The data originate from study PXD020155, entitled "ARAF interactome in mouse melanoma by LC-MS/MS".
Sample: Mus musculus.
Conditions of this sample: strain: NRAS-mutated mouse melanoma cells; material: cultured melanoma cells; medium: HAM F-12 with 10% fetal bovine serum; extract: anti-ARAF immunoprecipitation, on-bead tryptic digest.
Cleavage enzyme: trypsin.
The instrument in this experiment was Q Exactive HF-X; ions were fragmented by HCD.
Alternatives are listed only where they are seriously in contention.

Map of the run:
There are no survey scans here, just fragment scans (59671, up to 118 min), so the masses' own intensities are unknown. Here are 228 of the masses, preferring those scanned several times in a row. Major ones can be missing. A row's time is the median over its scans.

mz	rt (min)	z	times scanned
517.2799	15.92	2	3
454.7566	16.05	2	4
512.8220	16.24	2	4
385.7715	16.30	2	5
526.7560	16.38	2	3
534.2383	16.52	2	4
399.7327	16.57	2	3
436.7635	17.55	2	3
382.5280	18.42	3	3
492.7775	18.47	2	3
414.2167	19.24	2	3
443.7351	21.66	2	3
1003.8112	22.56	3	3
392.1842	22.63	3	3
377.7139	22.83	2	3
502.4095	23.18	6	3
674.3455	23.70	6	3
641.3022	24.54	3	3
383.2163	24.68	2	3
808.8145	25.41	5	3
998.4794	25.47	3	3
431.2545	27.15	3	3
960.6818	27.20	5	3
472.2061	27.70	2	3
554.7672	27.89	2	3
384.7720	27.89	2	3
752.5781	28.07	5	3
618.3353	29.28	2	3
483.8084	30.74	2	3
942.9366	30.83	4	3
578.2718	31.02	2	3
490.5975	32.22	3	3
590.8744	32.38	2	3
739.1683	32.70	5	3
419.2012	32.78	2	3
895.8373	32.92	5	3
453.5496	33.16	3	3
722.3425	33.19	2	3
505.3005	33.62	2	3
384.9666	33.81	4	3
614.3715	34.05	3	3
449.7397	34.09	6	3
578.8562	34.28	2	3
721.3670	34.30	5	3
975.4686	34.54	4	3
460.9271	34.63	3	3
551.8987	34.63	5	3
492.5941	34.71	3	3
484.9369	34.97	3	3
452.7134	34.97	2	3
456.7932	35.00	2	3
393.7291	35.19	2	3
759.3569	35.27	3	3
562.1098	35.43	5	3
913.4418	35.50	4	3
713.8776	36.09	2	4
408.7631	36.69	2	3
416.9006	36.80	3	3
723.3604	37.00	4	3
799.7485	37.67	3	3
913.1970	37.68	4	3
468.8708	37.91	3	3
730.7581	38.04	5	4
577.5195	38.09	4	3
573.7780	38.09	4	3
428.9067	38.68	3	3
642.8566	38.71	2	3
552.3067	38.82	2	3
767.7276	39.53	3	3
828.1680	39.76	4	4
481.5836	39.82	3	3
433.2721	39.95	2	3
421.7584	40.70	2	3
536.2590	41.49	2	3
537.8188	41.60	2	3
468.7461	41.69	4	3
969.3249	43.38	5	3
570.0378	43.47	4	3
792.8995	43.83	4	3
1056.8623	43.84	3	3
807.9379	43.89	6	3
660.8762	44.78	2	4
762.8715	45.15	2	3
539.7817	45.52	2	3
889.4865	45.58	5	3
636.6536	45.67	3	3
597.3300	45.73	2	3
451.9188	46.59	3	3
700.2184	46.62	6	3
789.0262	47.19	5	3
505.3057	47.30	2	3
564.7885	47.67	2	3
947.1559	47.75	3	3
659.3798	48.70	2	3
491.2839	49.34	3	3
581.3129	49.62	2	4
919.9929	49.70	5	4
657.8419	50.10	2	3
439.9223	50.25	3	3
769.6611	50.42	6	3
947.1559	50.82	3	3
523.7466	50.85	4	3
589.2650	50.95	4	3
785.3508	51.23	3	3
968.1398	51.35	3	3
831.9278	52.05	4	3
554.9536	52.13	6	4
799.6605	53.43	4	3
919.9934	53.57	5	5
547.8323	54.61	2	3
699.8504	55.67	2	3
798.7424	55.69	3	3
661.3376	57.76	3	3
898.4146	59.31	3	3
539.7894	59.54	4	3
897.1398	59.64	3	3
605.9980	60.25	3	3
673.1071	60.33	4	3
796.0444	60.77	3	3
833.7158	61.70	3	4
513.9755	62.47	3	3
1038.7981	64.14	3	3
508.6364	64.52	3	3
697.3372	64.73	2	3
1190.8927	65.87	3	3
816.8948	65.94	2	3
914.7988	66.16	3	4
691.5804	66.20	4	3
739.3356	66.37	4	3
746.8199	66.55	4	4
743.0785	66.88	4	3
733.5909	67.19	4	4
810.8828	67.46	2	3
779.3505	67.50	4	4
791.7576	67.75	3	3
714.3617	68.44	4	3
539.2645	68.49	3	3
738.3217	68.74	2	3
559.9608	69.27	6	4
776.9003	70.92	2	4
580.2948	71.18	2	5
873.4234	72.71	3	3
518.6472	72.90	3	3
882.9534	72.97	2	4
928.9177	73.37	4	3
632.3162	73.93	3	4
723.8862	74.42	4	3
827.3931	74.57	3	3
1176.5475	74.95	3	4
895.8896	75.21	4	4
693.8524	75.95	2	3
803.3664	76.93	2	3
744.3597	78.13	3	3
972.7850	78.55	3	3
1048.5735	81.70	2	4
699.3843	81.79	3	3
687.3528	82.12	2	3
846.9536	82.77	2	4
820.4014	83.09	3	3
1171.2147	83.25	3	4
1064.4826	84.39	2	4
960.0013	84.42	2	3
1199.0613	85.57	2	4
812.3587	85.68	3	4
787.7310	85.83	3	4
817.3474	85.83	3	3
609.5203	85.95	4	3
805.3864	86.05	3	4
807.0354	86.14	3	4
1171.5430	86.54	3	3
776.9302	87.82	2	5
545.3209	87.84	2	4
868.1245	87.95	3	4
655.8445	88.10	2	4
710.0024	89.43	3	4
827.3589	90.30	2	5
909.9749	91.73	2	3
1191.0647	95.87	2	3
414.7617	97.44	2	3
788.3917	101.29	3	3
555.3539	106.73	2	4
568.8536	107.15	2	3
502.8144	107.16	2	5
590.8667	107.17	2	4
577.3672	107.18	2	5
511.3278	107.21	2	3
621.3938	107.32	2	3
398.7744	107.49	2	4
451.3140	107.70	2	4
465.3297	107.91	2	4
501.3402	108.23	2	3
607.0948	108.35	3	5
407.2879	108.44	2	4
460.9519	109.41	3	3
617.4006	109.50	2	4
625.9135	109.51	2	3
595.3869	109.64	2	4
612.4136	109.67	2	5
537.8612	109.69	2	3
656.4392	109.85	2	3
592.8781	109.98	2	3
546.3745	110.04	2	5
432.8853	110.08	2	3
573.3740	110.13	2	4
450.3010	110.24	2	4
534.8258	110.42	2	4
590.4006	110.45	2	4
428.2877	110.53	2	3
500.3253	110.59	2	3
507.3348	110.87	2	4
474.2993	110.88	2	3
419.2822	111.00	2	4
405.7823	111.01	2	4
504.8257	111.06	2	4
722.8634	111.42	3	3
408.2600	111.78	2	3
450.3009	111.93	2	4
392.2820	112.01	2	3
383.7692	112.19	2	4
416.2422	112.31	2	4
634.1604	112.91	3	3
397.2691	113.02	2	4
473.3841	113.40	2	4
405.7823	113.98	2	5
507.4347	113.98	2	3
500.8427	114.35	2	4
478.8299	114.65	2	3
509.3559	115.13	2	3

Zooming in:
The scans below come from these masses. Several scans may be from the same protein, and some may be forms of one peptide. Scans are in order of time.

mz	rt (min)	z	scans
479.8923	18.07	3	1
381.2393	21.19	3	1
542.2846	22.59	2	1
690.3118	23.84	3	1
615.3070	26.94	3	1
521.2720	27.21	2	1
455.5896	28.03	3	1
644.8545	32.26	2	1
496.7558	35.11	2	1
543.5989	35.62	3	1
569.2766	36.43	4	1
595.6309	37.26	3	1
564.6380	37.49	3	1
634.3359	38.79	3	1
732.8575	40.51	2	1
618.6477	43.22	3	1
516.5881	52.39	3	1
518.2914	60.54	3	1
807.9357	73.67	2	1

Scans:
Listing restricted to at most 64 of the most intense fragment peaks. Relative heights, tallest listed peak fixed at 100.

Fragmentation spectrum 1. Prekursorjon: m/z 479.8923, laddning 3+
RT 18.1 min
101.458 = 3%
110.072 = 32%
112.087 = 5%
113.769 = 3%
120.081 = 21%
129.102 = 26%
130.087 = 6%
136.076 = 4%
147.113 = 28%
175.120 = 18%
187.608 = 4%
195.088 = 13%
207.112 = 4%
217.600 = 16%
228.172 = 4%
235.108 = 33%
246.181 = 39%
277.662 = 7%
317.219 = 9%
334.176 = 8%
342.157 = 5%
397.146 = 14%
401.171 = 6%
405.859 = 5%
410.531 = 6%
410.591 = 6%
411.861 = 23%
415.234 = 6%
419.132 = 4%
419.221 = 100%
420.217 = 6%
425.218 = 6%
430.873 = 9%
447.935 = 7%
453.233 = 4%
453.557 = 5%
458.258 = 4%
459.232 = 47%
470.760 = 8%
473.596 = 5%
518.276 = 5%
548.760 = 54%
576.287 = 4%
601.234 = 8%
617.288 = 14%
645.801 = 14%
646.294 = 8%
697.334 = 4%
Leading candidate: FGHGSDYRQQSR
Confidence in the match: 99%
Competing matches: -
Annotated peaks: 419.221: y6^2+; 548.760: y9^2+; 110.072: H immonium; 411.861: y10^3+; 120.081: F immonium; 175.120: y1; 397.146: internal HGSD; 645.801: y11^2+; 617.288: y10^2+; 195.088: internal GH; 430.873: y11^3+; 601.234: b6; 342.157: b3; 112.087: R-NH3 immonium; 518.276: y4; 136.076: Y immonium; 576.287: internal YRQQ

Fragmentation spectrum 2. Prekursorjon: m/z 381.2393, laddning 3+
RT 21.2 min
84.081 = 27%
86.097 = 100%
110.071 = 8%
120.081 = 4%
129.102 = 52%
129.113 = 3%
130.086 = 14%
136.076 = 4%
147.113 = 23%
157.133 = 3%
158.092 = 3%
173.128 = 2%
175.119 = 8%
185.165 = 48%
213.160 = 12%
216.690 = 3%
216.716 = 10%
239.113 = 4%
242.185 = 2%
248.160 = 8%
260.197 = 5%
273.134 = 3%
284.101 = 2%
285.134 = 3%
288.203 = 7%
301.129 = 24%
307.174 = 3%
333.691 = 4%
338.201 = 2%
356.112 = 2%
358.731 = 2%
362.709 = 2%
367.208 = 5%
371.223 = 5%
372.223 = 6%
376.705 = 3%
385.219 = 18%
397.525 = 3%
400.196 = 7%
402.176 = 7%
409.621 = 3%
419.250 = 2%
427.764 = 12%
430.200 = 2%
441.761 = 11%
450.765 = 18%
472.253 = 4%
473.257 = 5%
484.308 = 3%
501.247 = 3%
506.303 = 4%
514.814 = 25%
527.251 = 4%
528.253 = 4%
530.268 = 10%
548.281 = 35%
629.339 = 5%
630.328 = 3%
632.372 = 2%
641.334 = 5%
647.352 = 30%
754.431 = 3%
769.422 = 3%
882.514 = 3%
Leading candidate: LKERQNLLK
Confidence in the match: 98%
Competing matches: -
Annotated peaks: 86.097: L/I immonium; 129.102: y1-H2O; 84.081: K-NH3 immonium; 514.814: y8^2+; 147.113: y1; 450.765: y7^2+; 385.219: b6^2+; 130.086: y1-NH3; 441.761: b7^2+; 260.197: y2; 371.223: b3; 528.253: internal ERQN; 506.303: y8-NH3^2+; 882.514: b7; 769.422: b6; 376.705: b6-NH3^2+; 129.113: R immonium; 242.185: b2

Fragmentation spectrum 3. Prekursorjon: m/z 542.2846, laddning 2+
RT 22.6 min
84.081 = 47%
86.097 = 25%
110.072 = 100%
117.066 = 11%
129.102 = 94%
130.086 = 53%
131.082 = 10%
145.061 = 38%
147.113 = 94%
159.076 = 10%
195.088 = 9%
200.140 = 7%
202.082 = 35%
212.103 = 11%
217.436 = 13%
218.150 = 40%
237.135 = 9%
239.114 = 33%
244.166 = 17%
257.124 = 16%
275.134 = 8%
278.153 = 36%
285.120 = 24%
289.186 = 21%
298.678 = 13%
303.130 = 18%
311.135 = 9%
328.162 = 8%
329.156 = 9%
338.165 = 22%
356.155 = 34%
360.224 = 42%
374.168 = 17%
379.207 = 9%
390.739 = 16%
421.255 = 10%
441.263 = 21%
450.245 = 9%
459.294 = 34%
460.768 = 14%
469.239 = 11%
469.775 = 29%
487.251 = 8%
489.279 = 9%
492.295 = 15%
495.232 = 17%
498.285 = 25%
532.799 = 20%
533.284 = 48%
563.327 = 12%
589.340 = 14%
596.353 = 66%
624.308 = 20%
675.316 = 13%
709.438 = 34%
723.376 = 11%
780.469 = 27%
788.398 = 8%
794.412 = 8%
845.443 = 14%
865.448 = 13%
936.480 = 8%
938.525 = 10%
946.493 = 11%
Leading candidate: HTAANPTIMK
Confidence in the match: 99%
Competing matches: -
Annotated peaks: 110.072: H immonium; 147.113: y1; 129.102: y1-H2O; 130.086: y1-NH3; 533.284: p-H2O^2+; 84.081: K-NH3 immonium; 278.153: y2; 239.114: b2; 86.097: L/I immonium; 338.165: b7-H2O^2+; 495.232: b5; 257.124: internal AAN; 589.340: y5; 845.443: y8; 675.316: b7-H2O; 946.493: y9; 469.239: b9^2+; 379.207: y7-NH3^2+; 788.398: b8-H2O
Likely co-fragmented peptide: SGGTALHVAAAK, 2+, precursor 541.80. Ions: 145.061: b2; 202.082: b3; 218.150: y2; 289.186: y3; 303.130: b4; 360.224: y4; 374.168: b5; 459.294: y5; 487.251: b6; 596.353: y6; 624.308: b7; 709.438: y7; 723.376: b8; 780.469: y8; 794.412: b9; 865.448: b10

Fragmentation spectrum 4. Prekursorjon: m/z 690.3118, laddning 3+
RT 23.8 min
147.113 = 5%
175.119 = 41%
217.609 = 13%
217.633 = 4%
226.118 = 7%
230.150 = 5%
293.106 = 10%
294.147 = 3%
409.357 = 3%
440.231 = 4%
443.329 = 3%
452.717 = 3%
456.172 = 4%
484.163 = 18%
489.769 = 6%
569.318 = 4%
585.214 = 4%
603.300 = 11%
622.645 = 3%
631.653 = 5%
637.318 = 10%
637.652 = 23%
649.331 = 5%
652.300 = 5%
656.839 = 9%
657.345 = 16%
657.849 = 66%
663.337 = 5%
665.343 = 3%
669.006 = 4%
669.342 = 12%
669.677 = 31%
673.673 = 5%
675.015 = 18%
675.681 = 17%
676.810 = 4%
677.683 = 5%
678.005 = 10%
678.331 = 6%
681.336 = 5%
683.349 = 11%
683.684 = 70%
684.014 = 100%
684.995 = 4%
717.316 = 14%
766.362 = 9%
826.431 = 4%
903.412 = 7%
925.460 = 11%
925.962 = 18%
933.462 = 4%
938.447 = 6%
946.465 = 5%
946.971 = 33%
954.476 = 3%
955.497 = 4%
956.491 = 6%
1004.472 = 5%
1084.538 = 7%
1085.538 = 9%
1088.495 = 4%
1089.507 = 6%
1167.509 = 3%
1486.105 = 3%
Leading candidate: GRSDSVDYGQTHYYHQR
Confidence in the match: 90%
Competing matches: -
Annotated peaks: 175.119: y1; 717.316: b7; 603.300: y4; 766.362: y5; 1004.472: y7; 676.810: y10^2+

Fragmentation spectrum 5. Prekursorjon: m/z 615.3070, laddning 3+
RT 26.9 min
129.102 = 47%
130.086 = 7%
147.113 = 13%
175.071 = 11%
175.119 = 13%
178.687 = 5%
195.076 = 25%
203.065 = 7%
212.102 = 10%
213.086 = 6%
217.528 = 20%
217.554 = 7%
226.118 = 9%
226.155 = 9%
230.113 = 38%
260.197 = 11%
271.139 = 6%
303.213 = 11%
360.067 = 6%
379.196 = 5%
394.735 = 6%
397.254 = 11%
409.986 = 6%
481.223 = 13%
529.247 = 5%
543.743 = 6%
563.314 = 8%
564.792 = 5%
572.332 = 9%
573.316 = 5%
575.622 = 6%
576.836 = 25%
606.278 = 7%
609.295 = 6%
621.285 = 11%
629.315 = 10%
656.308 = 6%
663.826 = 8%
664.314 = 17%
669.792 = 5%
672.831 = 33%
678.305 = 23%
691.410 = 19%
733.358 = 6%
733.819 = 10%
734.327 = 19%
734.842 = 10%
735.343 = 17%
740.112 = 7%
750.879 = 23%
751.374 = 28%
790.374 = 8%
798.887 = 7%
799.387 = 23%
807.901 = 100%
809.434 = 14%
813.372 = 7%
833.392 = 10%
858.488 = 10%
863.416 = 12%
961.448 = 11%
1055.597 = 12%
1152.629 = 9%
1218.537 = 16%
Leading candidate: TQNGVSEREQNGFHIK
Confidence in the match: 99%
Competing matches: -
Annotated peaks: 807.901: y14^2+; 129.102: y1-H2O; 230.113: b2; 672.831: y11^2+; 751.374: y13^2+ M+1; 799.387: y14-NH3^2+; 750.879: y13^2+; 664.314: y11-NH3^2+; 147.113: y1; 863.416: y15-NH3^2+; 397.254: y3; 260.197: y2; 212.102: b2-H2O; 629.315: y10^2+; 663.826: y11-H2O^2+; 798.887: y14-H2O^2+; 130.086: y1-NH3; 609.295: p-H2O^3+; 271.139: internal NGV; 213.086: b2-NH3; 564.792: y9^2+

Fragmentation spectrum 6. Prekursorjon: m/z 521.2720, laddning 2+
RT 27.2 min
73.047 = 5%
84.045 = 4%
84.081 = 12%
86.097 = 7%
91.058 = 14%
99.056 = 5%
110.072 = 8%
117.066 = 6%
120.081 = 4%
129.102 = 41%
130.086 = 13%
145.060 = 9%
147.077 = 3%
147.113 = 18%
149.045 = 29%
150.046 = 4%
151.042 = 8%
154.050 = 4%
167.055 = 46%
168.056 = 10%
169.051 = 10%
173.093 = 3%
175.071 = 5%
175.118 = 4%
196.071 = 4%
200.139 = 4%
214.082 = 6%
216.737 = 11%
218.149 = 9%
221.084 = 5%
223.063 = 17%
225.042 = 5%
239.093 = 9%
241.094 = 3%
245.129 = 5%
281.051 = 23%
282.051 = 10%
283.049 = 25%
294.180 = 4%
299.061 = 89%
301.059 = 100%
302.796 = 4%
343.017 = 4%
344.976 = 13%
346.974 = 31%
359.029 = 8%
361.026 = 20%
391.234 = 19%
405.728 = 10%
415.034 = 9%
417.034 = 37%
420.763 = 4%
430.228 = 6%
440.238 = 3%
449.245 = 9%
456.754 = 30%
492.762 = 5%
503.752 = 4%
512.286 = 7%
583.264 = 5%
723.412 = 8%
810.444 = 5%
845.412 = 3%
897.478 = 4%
Leading candidate: GSSSGFKPFK
Confidence in the match: 90%
Competing matches: -
Annotated peaks: 129.102: y1-H2O; 391.234: y3; 147.113: y1; 130.086: y1-NH3; 84.081: K-NH3 immonium; 405.728: y7^2+; 449.245: y8^2+; 145.060: b2; 723.412: y6; 117.066: a2; 214.082: b3-H2O; 810.444: y7; 492.762: y9^2+; 294.180: y2; 897.478: y8; 120.081: F immonium; 440.238: y8-H2O^2+

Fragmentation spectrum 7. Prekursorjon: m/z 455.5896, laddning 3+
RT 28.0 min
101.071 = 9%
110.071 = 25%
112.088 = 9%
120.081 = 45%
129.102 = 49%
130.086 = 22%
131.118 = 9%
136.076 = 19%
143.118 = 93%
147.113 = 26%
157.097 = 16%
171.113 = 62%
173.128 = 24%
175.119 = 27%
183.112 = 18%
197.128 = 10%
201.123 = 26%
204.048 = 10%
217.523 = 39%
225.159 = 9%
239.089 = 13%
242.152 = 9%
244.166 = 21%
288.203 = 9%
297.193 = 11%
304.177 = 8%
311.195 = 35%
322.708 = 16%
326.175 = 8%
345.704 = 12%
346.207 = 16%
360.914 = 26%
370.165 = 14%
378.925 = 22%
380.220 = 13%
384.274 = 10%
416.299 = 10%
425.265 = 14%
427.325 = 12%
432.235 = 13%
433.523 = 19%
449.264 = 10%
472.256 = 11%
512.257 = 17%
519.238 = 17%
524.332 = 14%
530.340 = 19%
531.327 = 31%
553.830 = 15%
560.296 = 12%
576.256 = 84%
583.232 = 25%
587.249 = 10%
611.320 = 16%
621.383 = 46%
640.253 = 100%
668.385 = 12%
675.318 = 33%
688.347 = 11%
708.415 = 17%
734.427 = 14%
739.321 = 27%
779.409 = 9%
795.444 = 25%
Leading candidate: RFQQAGFNLRK
Confidence in the match: 90%
Competing matches: -
Annotated peaks: 129.102: y1-H2O; 120.081: F immonium; 147.113: y1; 130.086: y1-NH3; 530.340: y4; 734.427: y6; 432.235: b3; 560.296: b4; 688.347: b6; 416.299: y3; 112.088: R-NH3 immonium; 101.071: Q immonium; 304.177: b2
Likely co-fragmented peptide: LSSPVLHR, 2+, precursor 454.77. Ions: 175.119: y1; 201.123: b2; 425.265: y3; 524.332: y4; 621.383: y5; 708.415: y6; 795.444: y7

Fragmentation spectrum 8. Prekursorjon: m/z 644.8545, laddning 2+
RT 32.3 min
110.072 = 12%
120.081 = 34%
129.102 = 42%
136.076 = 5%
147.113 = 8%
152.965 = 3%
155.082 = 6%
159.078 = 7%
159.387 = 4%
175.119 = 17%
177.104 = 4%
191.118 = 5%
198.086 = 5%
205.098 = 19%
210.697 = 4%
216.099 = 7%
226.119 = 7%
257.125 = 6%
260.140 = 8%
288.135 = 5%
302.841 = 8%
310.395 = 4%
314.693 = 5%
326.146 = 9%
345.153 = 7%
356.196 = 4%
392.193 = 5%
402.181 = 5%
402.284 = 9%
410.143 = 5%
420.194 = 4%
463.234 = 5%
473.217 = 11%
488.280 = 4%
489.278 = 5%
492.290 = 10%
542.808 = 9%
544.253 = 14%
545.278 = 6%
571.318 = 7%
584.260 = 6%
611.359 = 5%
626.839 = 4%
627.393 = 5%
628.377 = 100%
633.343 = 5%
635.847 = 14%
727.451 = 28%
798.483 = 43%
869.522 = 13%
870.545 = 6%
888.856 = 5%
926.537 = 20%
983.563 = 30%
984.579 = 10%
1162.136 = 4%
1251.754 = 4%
Leading candidate: FGTGGAAVPEKVR
Confidence in the match: 99%
Competing matches: -
Annotated peaks: 628.377: y5; 798.483: y7; 120.081: F immonium; 983.563: y10; 727.451: y6; 926.537: y9; 205.098: b2; 175.119: y1; 544.253: b7-H2O; 635.847: p-H2O^2+; 869.522: y8; 473.217: b6-H2O; 492.290: y10^2+; 402.284: y3; 542.808: y11^2+; 571.318: y12^2+; 216.099: internal GTG; 159.078: internal GT; 345.153: b4-H2O; 257.125: internal GGAA; 402.181: b5-H2O; 392.193: a5; 288.135: b3-H2O; 198.086: internal GTG-H2O; 611.359: y5-NH3; 420.194: b5; 177.104: a2

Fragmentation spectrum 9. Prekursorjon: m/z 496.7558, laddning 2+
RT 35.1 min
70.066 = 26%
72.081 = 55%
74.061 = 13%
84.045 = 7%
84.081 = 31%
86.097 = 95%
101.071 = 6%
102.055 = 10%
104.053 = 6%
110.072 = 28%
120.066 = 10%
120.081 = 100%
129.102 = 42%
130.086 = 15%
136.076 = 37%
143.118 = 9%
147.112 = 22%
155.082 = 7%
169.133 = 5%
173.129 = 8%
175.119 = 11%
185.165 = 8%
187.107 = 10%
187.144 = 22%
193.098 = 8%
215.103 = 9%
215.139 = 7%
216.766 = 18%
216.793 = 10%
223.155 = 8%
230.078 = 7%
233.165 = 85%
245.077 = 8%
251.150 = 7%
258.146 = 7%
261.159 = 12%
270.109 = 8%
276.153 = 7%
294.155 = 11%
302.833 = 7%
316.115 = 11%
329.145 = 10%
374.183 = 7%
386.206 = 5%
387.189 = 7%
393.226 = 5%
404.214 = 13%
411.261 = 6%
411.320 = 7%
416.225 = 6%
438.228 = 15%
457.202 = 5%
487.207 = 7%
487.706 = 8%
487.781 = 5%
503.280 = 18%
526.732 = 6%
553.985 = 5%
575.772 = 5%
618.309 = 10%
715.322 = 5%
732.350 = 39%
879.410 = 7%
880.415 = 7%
Leading candidate: LFNDVQEK
Confidence in the match: 99%
Competing matches: -
Annotated peaks: 120.081: F immonium; 86.097: L/I immonium; 233.165: a2; 72.081: V immonium; 129.102: y1-H2O; 732.350: y6; 84.081: K-NH3 immonium; 147.112: y1; 503.280: y4; 130.086: y1-NH3; 404.214: y3; 261.159: b2; 329.145: internal NDV; 187.107: internal DV-CO; 102.055: E immonium; 618.309: y5; 215.103: internal DV; 387.189: y3-NH3; 880.415: y7 M+1; 84.045: E-H2O immonium; 879.410: y7; 258.146: y2-H2O; 276.153: y2; 230.078: internal ND; 101.071: Q immonium; 386.206: y3-H2O; 715.322: y6-NH3; 457.202: internal NDVQ

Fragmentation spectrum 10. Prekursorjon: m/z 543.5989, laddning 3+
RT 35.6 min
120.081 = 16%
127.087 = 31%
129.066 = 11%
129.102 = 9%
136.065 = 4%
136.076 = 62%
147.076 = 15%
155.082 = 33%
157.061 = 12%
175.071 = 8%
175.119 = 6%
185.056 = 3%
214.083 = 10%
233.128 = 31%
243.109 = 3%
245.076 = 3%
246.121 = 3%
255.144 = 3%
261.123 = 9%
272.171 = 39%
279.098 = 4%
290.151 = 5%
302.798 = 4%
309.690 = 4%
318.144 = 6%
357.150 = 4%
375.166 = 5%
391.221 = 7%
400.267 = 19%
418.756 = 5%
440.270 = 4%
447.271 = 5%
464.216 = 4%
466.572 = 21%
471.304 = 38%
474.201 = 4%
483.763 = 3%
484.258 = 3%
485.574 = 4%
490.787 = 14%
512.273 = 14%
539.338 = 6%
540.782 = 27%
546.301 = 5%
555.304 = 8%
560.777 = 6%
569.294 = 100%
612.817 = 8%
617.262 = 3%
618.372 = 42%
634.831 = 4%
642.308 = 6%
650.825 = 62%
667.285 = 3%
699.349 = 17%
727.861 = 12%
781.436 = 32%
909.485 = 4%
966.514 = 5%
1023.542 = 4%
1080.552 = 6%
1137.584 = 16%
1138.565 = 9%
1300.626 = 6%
Leading candidate: SSGPYGGGGQYFAKPR
Confidence in the match: 99%
Competing matches: -
Annotated peaks: 569.294: y11^2+; 650.825: y12^2+; 136.076: Y immonium; 618.372: y5; 272.171: y2; 471.304: y4; 155.082: internal GP; 781.436: y6; 127.087: internal GP-CO; 233.128: internal PY-CO; 540.782: y10^2+; 466.572: y13^3+; 400.267: y3; 699.349: y13^2+; 1137.584: y11; 120.081: F immonium; 147.076: a2; 512.273: y9^2+; 727.861: y14^2+; 157.061: b2-H2O; 214.083: b3-H2O; 261.123: internal PY; 175.071: b2; 391.221: y6^2+; 318.144: internal GPY; 560.777: y11-NH3^2+; 175.119: y1; 642.308: y12-NH3^2+; 1080.552: y10; 375.166: internal GPYG; 966.514: y8; 309.690: y5^2+; 909.485: y7; 474.201: b5-H2O; 1023.542: y9; 485.574: y14^3+; 255.144: y2-NH3; 483.763: y8^2+; 243.109: internal GGQ

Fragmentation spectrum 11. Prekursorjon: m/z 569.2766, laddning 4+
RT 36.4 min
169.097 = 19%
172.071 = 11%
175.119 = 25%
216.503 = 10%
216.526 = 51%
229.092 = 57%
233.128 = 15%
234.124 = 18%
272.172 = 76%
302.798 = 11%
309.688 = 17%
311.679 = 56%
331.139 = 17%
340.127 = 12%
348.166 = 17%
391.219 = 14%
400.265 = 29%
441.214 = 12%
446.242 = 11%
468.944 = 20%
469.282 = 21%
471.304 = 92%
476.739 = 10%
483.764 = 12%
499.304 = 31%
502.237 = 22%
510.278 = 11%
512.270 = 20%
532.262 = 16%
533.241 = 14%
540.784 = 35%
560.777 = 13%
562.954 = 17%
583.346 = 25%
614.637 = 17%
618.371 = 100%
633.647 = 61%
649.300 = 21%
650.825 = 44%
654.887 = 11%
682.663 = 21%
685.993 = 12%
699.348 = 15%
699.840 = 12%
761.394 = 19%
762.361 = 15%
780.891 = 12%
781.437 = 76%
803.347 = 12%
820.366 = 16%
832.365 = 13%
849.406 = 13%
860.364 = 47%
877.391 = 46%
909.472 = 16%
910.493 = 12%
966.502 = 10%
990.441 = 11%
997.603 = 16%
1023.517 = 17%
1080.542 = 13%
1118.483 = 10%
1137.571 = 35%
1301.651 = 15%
Against scan 10, the neutral mass is about 645.30 Da heavier. Shared peaks include scan 10's y8, y8^2+, y9^2+, y10, y10^2+, y11, y12^2+ and y13^2+. Shifted by that mass: that scan's b2 to 820.366 (b9 here).
Leading candidate: GGNFGGRSSGPYGGGGQYFAKPR
Confidence in the match: 99%
Competing matches: -
Annotated peaks: 618.371: y5; 471.304: y4; 272.172: y2; 781.437: y6; 633.647: y19^3+; 229.092: b3; 860.364: b10-NH3; 877.391: b10; 650.825: y12^2+; 1137.571: y11; 540.784: y10^2+; 400.265: y3; 175.119: y1; 682.663: y20^3+; 512.270: y9^2+; 614.637: y18^3+; 1023.517: y9; 309.688: y5^2+; 820.366: b9; 532.262: y10-NH3^2+; 762.361: y15-H2O^2+; 699.348: y13^2+; 391.219: y6^2+; 560.777: y11-NH3^2+; 1080.542: y10; 803.347: b9-NH3; 483.764: y8^2+; 172.071: internal GN; 966.502: y8

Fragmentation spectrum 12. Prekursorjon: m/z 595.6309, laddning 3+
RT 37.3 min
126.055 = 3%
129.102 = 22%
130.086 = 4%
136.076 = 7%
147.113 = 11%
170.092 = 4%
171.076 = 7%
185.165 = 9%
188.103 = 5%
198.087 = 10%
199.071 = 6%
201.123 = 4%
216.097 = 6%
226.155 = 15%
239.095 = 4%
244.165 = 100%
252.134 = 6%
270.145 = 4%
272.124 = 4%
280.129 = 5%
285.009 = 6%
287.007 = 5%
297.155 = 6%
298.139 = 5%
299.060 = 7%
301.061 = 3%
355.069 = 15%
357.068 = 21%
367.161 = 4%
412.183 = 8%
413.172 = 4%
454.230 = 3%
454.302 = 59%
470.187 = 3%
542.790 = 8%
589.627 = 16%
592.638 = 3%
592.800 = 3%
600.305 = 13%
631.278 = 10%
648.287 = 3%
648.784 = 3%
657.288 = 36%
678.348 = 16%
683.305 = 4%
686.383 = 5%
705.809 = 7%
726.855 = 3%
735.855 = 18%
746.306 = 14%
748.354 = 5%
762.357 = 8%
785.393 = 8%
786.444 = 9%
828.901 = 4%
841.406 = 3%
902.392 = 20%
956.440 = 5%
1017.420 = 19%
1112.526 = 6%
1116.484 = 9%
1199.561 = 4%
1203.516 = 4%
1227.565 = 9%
Leading candidate: QSVDGVDSGRGTGDPLPK
Confidence in the match: 99%
Competing matches: -
Annotated peaks: 244.165: y2; 454.302: y4; 657.288: b14-H2O^2+; 129.102: y1-H2O; 735.855: y15^2+; 678.348: y14^2+; 589.627: p-H2O^3+; 226.155: y2-H2O; 600.305: y12^2+; 147.113: y1; 198.087: b2-H2O; 542.790: y11^2+; 762.357: b16-H2O^2+; 785.393: y16^2+; 412.183: b4-H2O; 705.809: b15-H2O^2+; 297.155: b3-H2O; 216.097: b2; 199.071: b2-NH3; 298.139: b3-NH3; 188.103: a2; 130.086: y1-NH3; 272.124: internal VDG; 726.855: y15-H2O^2+; 470.187: b5-NH3

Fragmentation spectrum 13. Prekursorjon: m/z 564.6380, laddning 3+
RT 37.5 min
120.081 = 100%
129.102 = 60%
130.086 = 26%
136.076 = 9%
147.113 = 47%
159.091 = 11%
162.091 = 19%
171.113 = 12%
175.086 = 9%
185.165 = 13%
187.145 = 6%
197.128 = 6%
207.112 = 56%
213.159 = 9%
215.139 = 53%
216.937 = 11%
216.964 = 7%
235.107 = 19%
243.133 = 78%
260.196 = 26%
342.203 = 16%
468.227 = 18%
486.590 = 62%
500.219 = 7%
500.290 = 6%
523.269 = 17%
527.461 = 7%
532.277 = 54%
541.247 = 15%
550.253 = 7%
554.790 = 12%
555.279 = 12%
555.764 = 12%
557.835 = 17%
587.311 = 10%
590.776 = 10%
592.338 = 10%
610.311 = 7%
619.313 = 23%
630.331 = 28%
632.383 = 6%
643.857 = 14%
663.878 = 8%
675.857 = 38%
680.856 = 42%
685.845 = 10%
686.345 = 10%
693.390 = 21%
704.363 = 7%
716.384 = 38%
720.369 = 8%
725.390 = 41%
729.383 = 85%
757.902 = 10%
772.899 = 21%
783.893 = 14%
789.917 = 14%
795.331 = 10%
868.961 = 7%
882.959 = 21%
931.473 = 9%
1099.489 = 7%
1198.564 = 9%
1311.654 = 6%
Leading candidate: IEVIEIM[Oxidation]TDRGSGKK
Confidence in the match: 99%
Competing matches: -
Annotated peaks: 243.133: b2; 129.102: y1-H2O; 215.139: a2; 147.113: y1; 725.390: y13^2+; 675.857: y12^2+; 716.384: y13-H2O^2+; 130.086: y1-NH3; 619.313: y11^2+; 693.390: y13-CH4SO^2+; 342.203: b3; 789.917: y14^2+; 643.857: y12-CH4SO^2+; 554.790: y10^2+; 587.311: y11-CH4SO^2+; 610.311: y11-H2O^2+; 632.383: y6

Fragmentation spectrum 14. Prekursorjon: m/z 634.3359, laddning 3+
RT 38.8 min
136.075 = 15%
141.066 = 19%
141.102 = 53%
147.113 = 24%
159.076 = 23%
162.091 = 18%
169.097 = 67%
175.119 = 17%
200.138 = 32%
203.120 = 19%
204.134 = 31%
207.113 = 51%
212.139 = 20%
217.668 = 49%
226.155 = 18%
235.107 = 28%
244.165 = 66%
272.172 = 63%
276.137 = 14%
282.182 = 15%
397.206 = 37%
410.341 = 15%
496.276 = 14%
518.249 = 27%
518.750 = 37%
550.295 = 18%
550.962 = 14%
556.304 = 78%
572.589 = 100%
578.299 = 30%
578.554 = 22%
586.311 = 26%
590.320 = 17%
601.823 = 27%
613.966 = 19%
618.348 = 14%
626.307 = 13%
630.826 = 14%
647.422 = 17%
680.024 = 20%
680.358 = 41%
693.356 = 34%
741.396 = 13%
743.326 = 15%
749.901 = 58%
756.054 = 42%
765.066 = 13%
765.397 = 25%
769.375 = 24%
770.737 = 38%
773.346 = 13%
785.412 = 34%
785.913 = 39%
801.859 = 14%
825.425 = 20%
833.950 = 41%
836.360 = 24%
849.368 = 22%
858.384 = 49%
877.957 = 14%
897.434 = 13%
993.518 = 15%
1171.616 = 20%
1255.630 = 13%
Leading candidate: FSPALDVASDNHFKKPK
Confidence in the match: 99%
Competing matches: -
Annotated peaks: 556.304: y15^3+; 244.165: y2; 749.901: y13^2+; 207.113: a2; 833.950: y15^2+; 785.913: y14^2+ M+1; 397.206: internal PALD; 693.356: y12^2+; 785.412: y14^2+; 235.107: b2; 586.311: y10^2+; 147.113: y1; 825.425: y15-NH3^2+; 1171.616: y10; 226.155: y2-H2O; 647.422: y5; 282.182: internal PAL; 496.276: internal PALDV; 741.396: y13-NH3^2+

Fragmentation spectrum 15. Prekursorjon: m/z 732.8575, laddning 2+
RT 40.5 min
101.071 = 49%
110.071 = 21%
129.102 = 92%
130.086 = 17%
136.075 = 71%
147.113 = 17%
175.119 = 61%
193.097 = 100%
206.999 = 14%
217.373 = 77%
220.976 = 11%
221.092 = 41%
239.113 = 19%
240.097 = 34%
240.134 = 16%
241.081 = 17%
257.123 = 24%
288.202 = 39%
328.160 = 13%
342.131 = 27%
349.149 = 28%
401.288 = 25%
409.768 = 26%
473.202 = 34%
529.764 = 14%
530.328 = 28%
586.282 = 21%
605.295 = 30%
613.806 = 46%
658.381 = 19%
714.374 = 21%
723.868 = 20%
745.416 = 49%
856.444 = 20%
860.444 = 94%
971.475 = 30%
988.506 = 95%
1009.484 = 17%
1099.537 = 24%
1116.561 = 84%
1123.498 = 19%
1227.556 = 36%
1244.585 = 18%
Leading candidate: GYQQQDSQELLR
Confidence in the match: 99%
Competing matches: -
Annotated peaks: 193.097: a2; 988.506: y8; 860.444: y7; 1116.561: y9; 136.075: Y immonium; 175.119: y1; 745.416: y6; 101.071: Q immonium; 613.806: y10-H2O^2+; 221.092: b2; 288.202: y2; 971.475: y8-NH3; 349.149: b3; 530.328: y4; 401.288: y3; 257.123: internal QQ; 1099.537: y9-NH3; 658.381: y5

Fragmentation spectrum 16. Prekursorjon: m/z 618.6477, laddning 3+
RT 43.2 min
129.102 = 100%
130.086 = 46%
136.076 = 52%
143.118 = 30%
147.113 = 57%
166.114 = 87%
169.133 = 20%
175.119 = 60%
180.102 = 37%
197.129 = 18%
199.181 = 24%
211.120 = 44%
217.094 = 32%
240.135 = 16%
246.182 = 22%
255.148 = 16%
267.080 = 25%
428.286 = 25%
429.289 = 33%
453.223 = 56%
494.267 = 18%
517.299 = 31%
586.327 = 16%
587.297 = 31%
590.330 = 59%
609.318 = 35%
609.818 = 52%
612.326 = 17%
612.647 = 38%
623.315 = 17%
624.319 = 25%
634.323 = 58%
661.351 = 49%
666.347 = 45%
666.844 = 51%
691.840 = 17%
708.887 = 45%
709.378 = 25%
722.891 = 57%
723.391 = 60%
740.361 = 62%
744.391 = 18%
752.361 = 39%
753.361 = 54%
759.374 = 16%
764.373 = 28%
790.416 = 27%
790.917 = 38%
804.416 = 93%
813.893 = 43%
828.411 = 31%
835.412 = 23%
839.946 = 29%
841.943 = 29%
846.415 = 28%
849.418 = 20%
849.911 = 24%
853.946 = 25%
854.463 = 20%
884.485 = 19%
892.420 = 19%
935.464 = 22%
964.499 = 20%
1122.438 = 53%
Leading candidate: ARFPDTASVQSSFERR
Confidence in the match: 99%
Competing matches: -
Annotated peaks: 166.114: y2^2+; 740.361: y13^2+; 175.119: y1; 634.323: y11^2+; 753.361: b14-H2O^2+; 211.120: b2-NH3; 813.893: y14^2+; 612.647: p-H2O^3+; 587.297: b5; 828.411: b8-H2O; 846.415: b8; 764.373: y6-NH3; 892.420: y7-NH3; 691.840: y12^2+; 759.374: b7

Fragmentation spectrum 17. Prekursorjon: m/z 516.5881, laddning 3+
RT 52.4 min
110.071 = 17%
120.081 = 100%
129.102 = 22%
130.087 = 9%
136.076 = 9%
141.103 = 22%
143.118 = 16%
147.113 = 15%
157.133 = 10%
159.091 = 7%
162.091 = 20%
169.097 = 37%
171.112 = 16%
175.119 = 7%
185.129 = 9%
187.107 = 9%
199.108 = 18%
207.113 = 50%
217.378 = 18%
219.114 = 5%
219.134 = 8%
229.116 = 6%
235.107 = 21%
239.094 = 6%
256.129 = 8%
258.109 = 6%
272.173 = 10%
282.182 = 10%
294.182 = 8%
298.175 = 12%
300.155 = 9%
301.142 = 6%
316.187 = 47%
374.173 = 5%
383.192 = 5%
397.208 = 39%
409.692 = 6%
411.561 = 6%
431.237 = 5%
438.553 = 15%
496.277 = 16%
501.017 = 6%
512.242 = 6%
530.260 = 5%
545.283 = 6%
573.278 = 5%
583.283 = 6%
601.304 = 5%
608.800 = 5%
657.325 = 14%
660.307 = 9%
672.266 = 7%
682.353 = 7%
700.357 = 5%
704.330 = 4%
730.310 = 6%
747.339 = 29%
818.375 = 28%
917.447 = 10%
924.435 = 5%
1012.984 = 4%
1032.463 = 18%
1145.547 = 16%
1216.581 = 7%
Compared with scan 14, this peptide measures about 353.24 Da lighter. Recurring here: scan 14's b2 and y1. Moved by the same mass, divided by the ion's charge: that scan's y5 to 294.182 (y2 here), y10 to 818.375 (y7 here), y10^2+ to 409.692 (y7^2+ here), y13^2+ to 573.278 (y10^2+ here), y14^2+ to 608.800 (y11^2+ here).
Leading candidate: FSPALDVASDNHFK
Confidence in the match: 99%
Competing matches: -
Annotated peaks: 120.081: F immonium; 207.113: a2; 397.208: internal PALD; 169.097: internal PA; 747.339: y6; 818.375: y7; 129.102: y1-H2O; 141.103: internal PA-CO; 235.107: b2; 1032.463: y9; 110.071: H immonium; 171.112: internal VA; 143.118: internal VA-CO; 496.277: internal PALDV; 1145.547: y10; 438.553: y12^3+; 147.113: y1; 657.325: y12^2+; 917.447: y8; 282.182: internal PAL; 157.133: internal AL-CO; 130.087: y1-NH3; 300.155: internal ALD; 660.307: y5; 185.129: internal AL; 294.182: y2; 256.129: internal SPA; 1216.581: y11; 409.692: y7^2+; 545.283: y4; 730.310: y6-NH3; 229.116: internal LD; 573.278: y10^2+; 608.800: y11^2+; 431.237: y3; 374.173: y6^2+

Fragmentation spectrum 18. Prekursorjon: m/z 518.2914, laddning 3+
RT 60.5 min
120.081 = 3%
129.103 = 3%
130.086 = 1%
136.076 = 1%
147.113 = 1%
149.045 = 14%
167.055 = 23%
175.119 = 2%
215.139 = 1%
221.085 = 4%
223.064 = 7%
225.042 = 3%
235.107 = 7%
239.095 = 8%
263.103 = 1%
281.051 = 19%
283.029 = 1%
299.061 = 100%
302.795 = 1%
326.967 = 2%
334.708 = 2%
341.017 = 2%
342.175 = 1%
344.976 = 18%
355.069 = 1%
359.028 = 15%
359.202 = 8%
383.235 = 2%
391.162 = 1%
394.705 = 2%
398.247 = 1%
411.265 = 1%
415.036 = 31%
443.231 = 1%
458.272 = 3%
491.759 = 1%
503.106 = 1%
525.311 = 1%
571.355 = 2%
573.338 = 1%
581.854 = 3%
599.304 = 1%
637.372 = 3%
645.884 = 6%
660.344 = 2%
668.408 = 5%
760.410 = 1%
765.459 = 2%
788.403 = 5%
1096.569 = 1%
Leading candidate: DFQLRQPPLVPSR
Confidence in the match: 99%
Competing matches: -
Annotated peaks: 359.202: y3; 235.107: a2; 645.884: y11^2+; 668.408: y6; 788.403: b6; 458.272: y4; 120.081: F immonium; 581.854: y10^2+; 637.372: y11-NH3^2+; 660.344: b5; 571.355: y5; 765.459: y7; 383.235: y7^2+; 175.119: y1; 394.705: b6^2+; 334.708: y6^2+; 525.311: y9^2+; 263.103: b2; 760.410: a6; 443.231: b7^2+; 491.759: b8^2+; 573.338: y10-NH3^2+; 342.175: y3-NH3; 391.162: b3

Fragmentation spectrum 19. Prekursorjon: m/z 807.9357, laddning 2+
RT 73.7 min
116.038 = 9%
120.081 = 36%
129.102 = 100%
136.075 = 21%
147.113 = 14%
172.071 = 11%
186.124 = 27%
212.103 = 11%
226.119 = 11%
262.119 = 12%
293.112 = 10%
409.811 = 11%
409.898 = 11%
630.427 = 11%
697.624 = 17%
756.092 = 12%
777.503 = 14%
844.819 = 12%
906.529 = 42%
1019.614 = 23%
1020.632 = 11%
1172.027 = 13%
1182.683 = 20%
Leading candidate: GNFNYIEFTRILK
Confidence in the match: 99%
Competing matches: -
Annotated peaks: 129.102: y1-H2O; 906.529: y7; 120.081: F immonium; 1019.614: y8; 136.075: Y immonium; 1182.683: y9; 777.503: y6; 147.113: y1; 262.119: internal NF; 172.071: b2; 630.427: y5

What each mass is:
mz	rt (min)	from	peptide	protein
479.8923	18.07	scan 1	FGHGSDYRQQSR	Sltm
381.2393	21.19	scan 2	LKERQNLLK	Samd4a
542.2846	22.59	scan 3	HTAANPTIMK	Samd4a
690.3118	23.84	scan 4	GRSDSVDYGQTHYYHQR	Samd4a
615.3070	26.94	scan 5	TQNGVSEREQNGFHIK	Dab2
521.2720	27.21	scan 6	GSSSGFKPFK	Sltm
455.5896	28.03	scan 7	RFQQAGFNLRK	Usp16
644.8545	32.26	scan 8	FGTGGAAVPEKVR	Eloa
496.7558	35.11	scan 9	LFNDVQEK	Nat10
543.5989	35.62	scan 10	SSGPYGGGGQYFAKPR	Hnrnpa1
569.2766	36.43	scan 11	GGNFGGRSSGPYGGGGQYFAKPR	Hnrnpa1
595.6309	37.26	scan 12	QSVDGVDSGRGTGDPLPK	Eloa
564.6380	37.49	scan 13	IEVIEIM[Oxidation]TDRGSGKK	Hnrnpa1
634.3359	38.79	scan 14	FSPALDVASDNHFKKPK	Eloa
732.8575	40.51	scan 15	GYQQQDSQELLR	Usp16
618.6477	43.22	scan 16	ARFPDTASVQSSFERR	Sltm
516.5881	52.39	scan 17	FSPALDVASDNHFK	Eloa
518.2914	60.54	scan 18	DFQLRQPPLVPSR	Dab2
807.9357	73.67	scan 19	GNFNYIEFTRILK	Myl12b

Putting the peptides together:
- Scans 1, 6 and 16: 3 peptides of SAFB-like transcription modulator (Sltm, Q8CH25). These scans cover residues 754-765, 775-790 and 1015-1024 of its 1031 residues.
- Scans 2, 3 and 4: 3 peptides of Protein Smaug homolog 1 (Samd4a, Q8CBY1). These scans cover residues 164-180, 380-388 and 619-628 of its 711 residues.
- Scans 5 and 18: 2 peptides of Disabled homolog 2 (Dab2, P98078). These scans cover residues 377-392 and 655-667 of its 766 residues.
- Scans 7 and 15: 2 peptides of Ubiquitin carboxyl-terminal hydrolase 16 (Usp16, Q99LG0). These scans cover residues 293-304 and 700-710 of its 825 residues.
- Scans 8, 12, 14 and 17: 4 peptides of Elongin-A (Eloa, Q8CB77). These scans cover residues 308-324, 338-355 and 682-694 of its 773 residues.
- Scans 10, 11 and 13: 3 peptides of Heterogeneous nuclear ribonucleoprotein A1 (Hnrnpa1, P49312). These scans cover residues 131-145 and 278-300 of its 320 residues.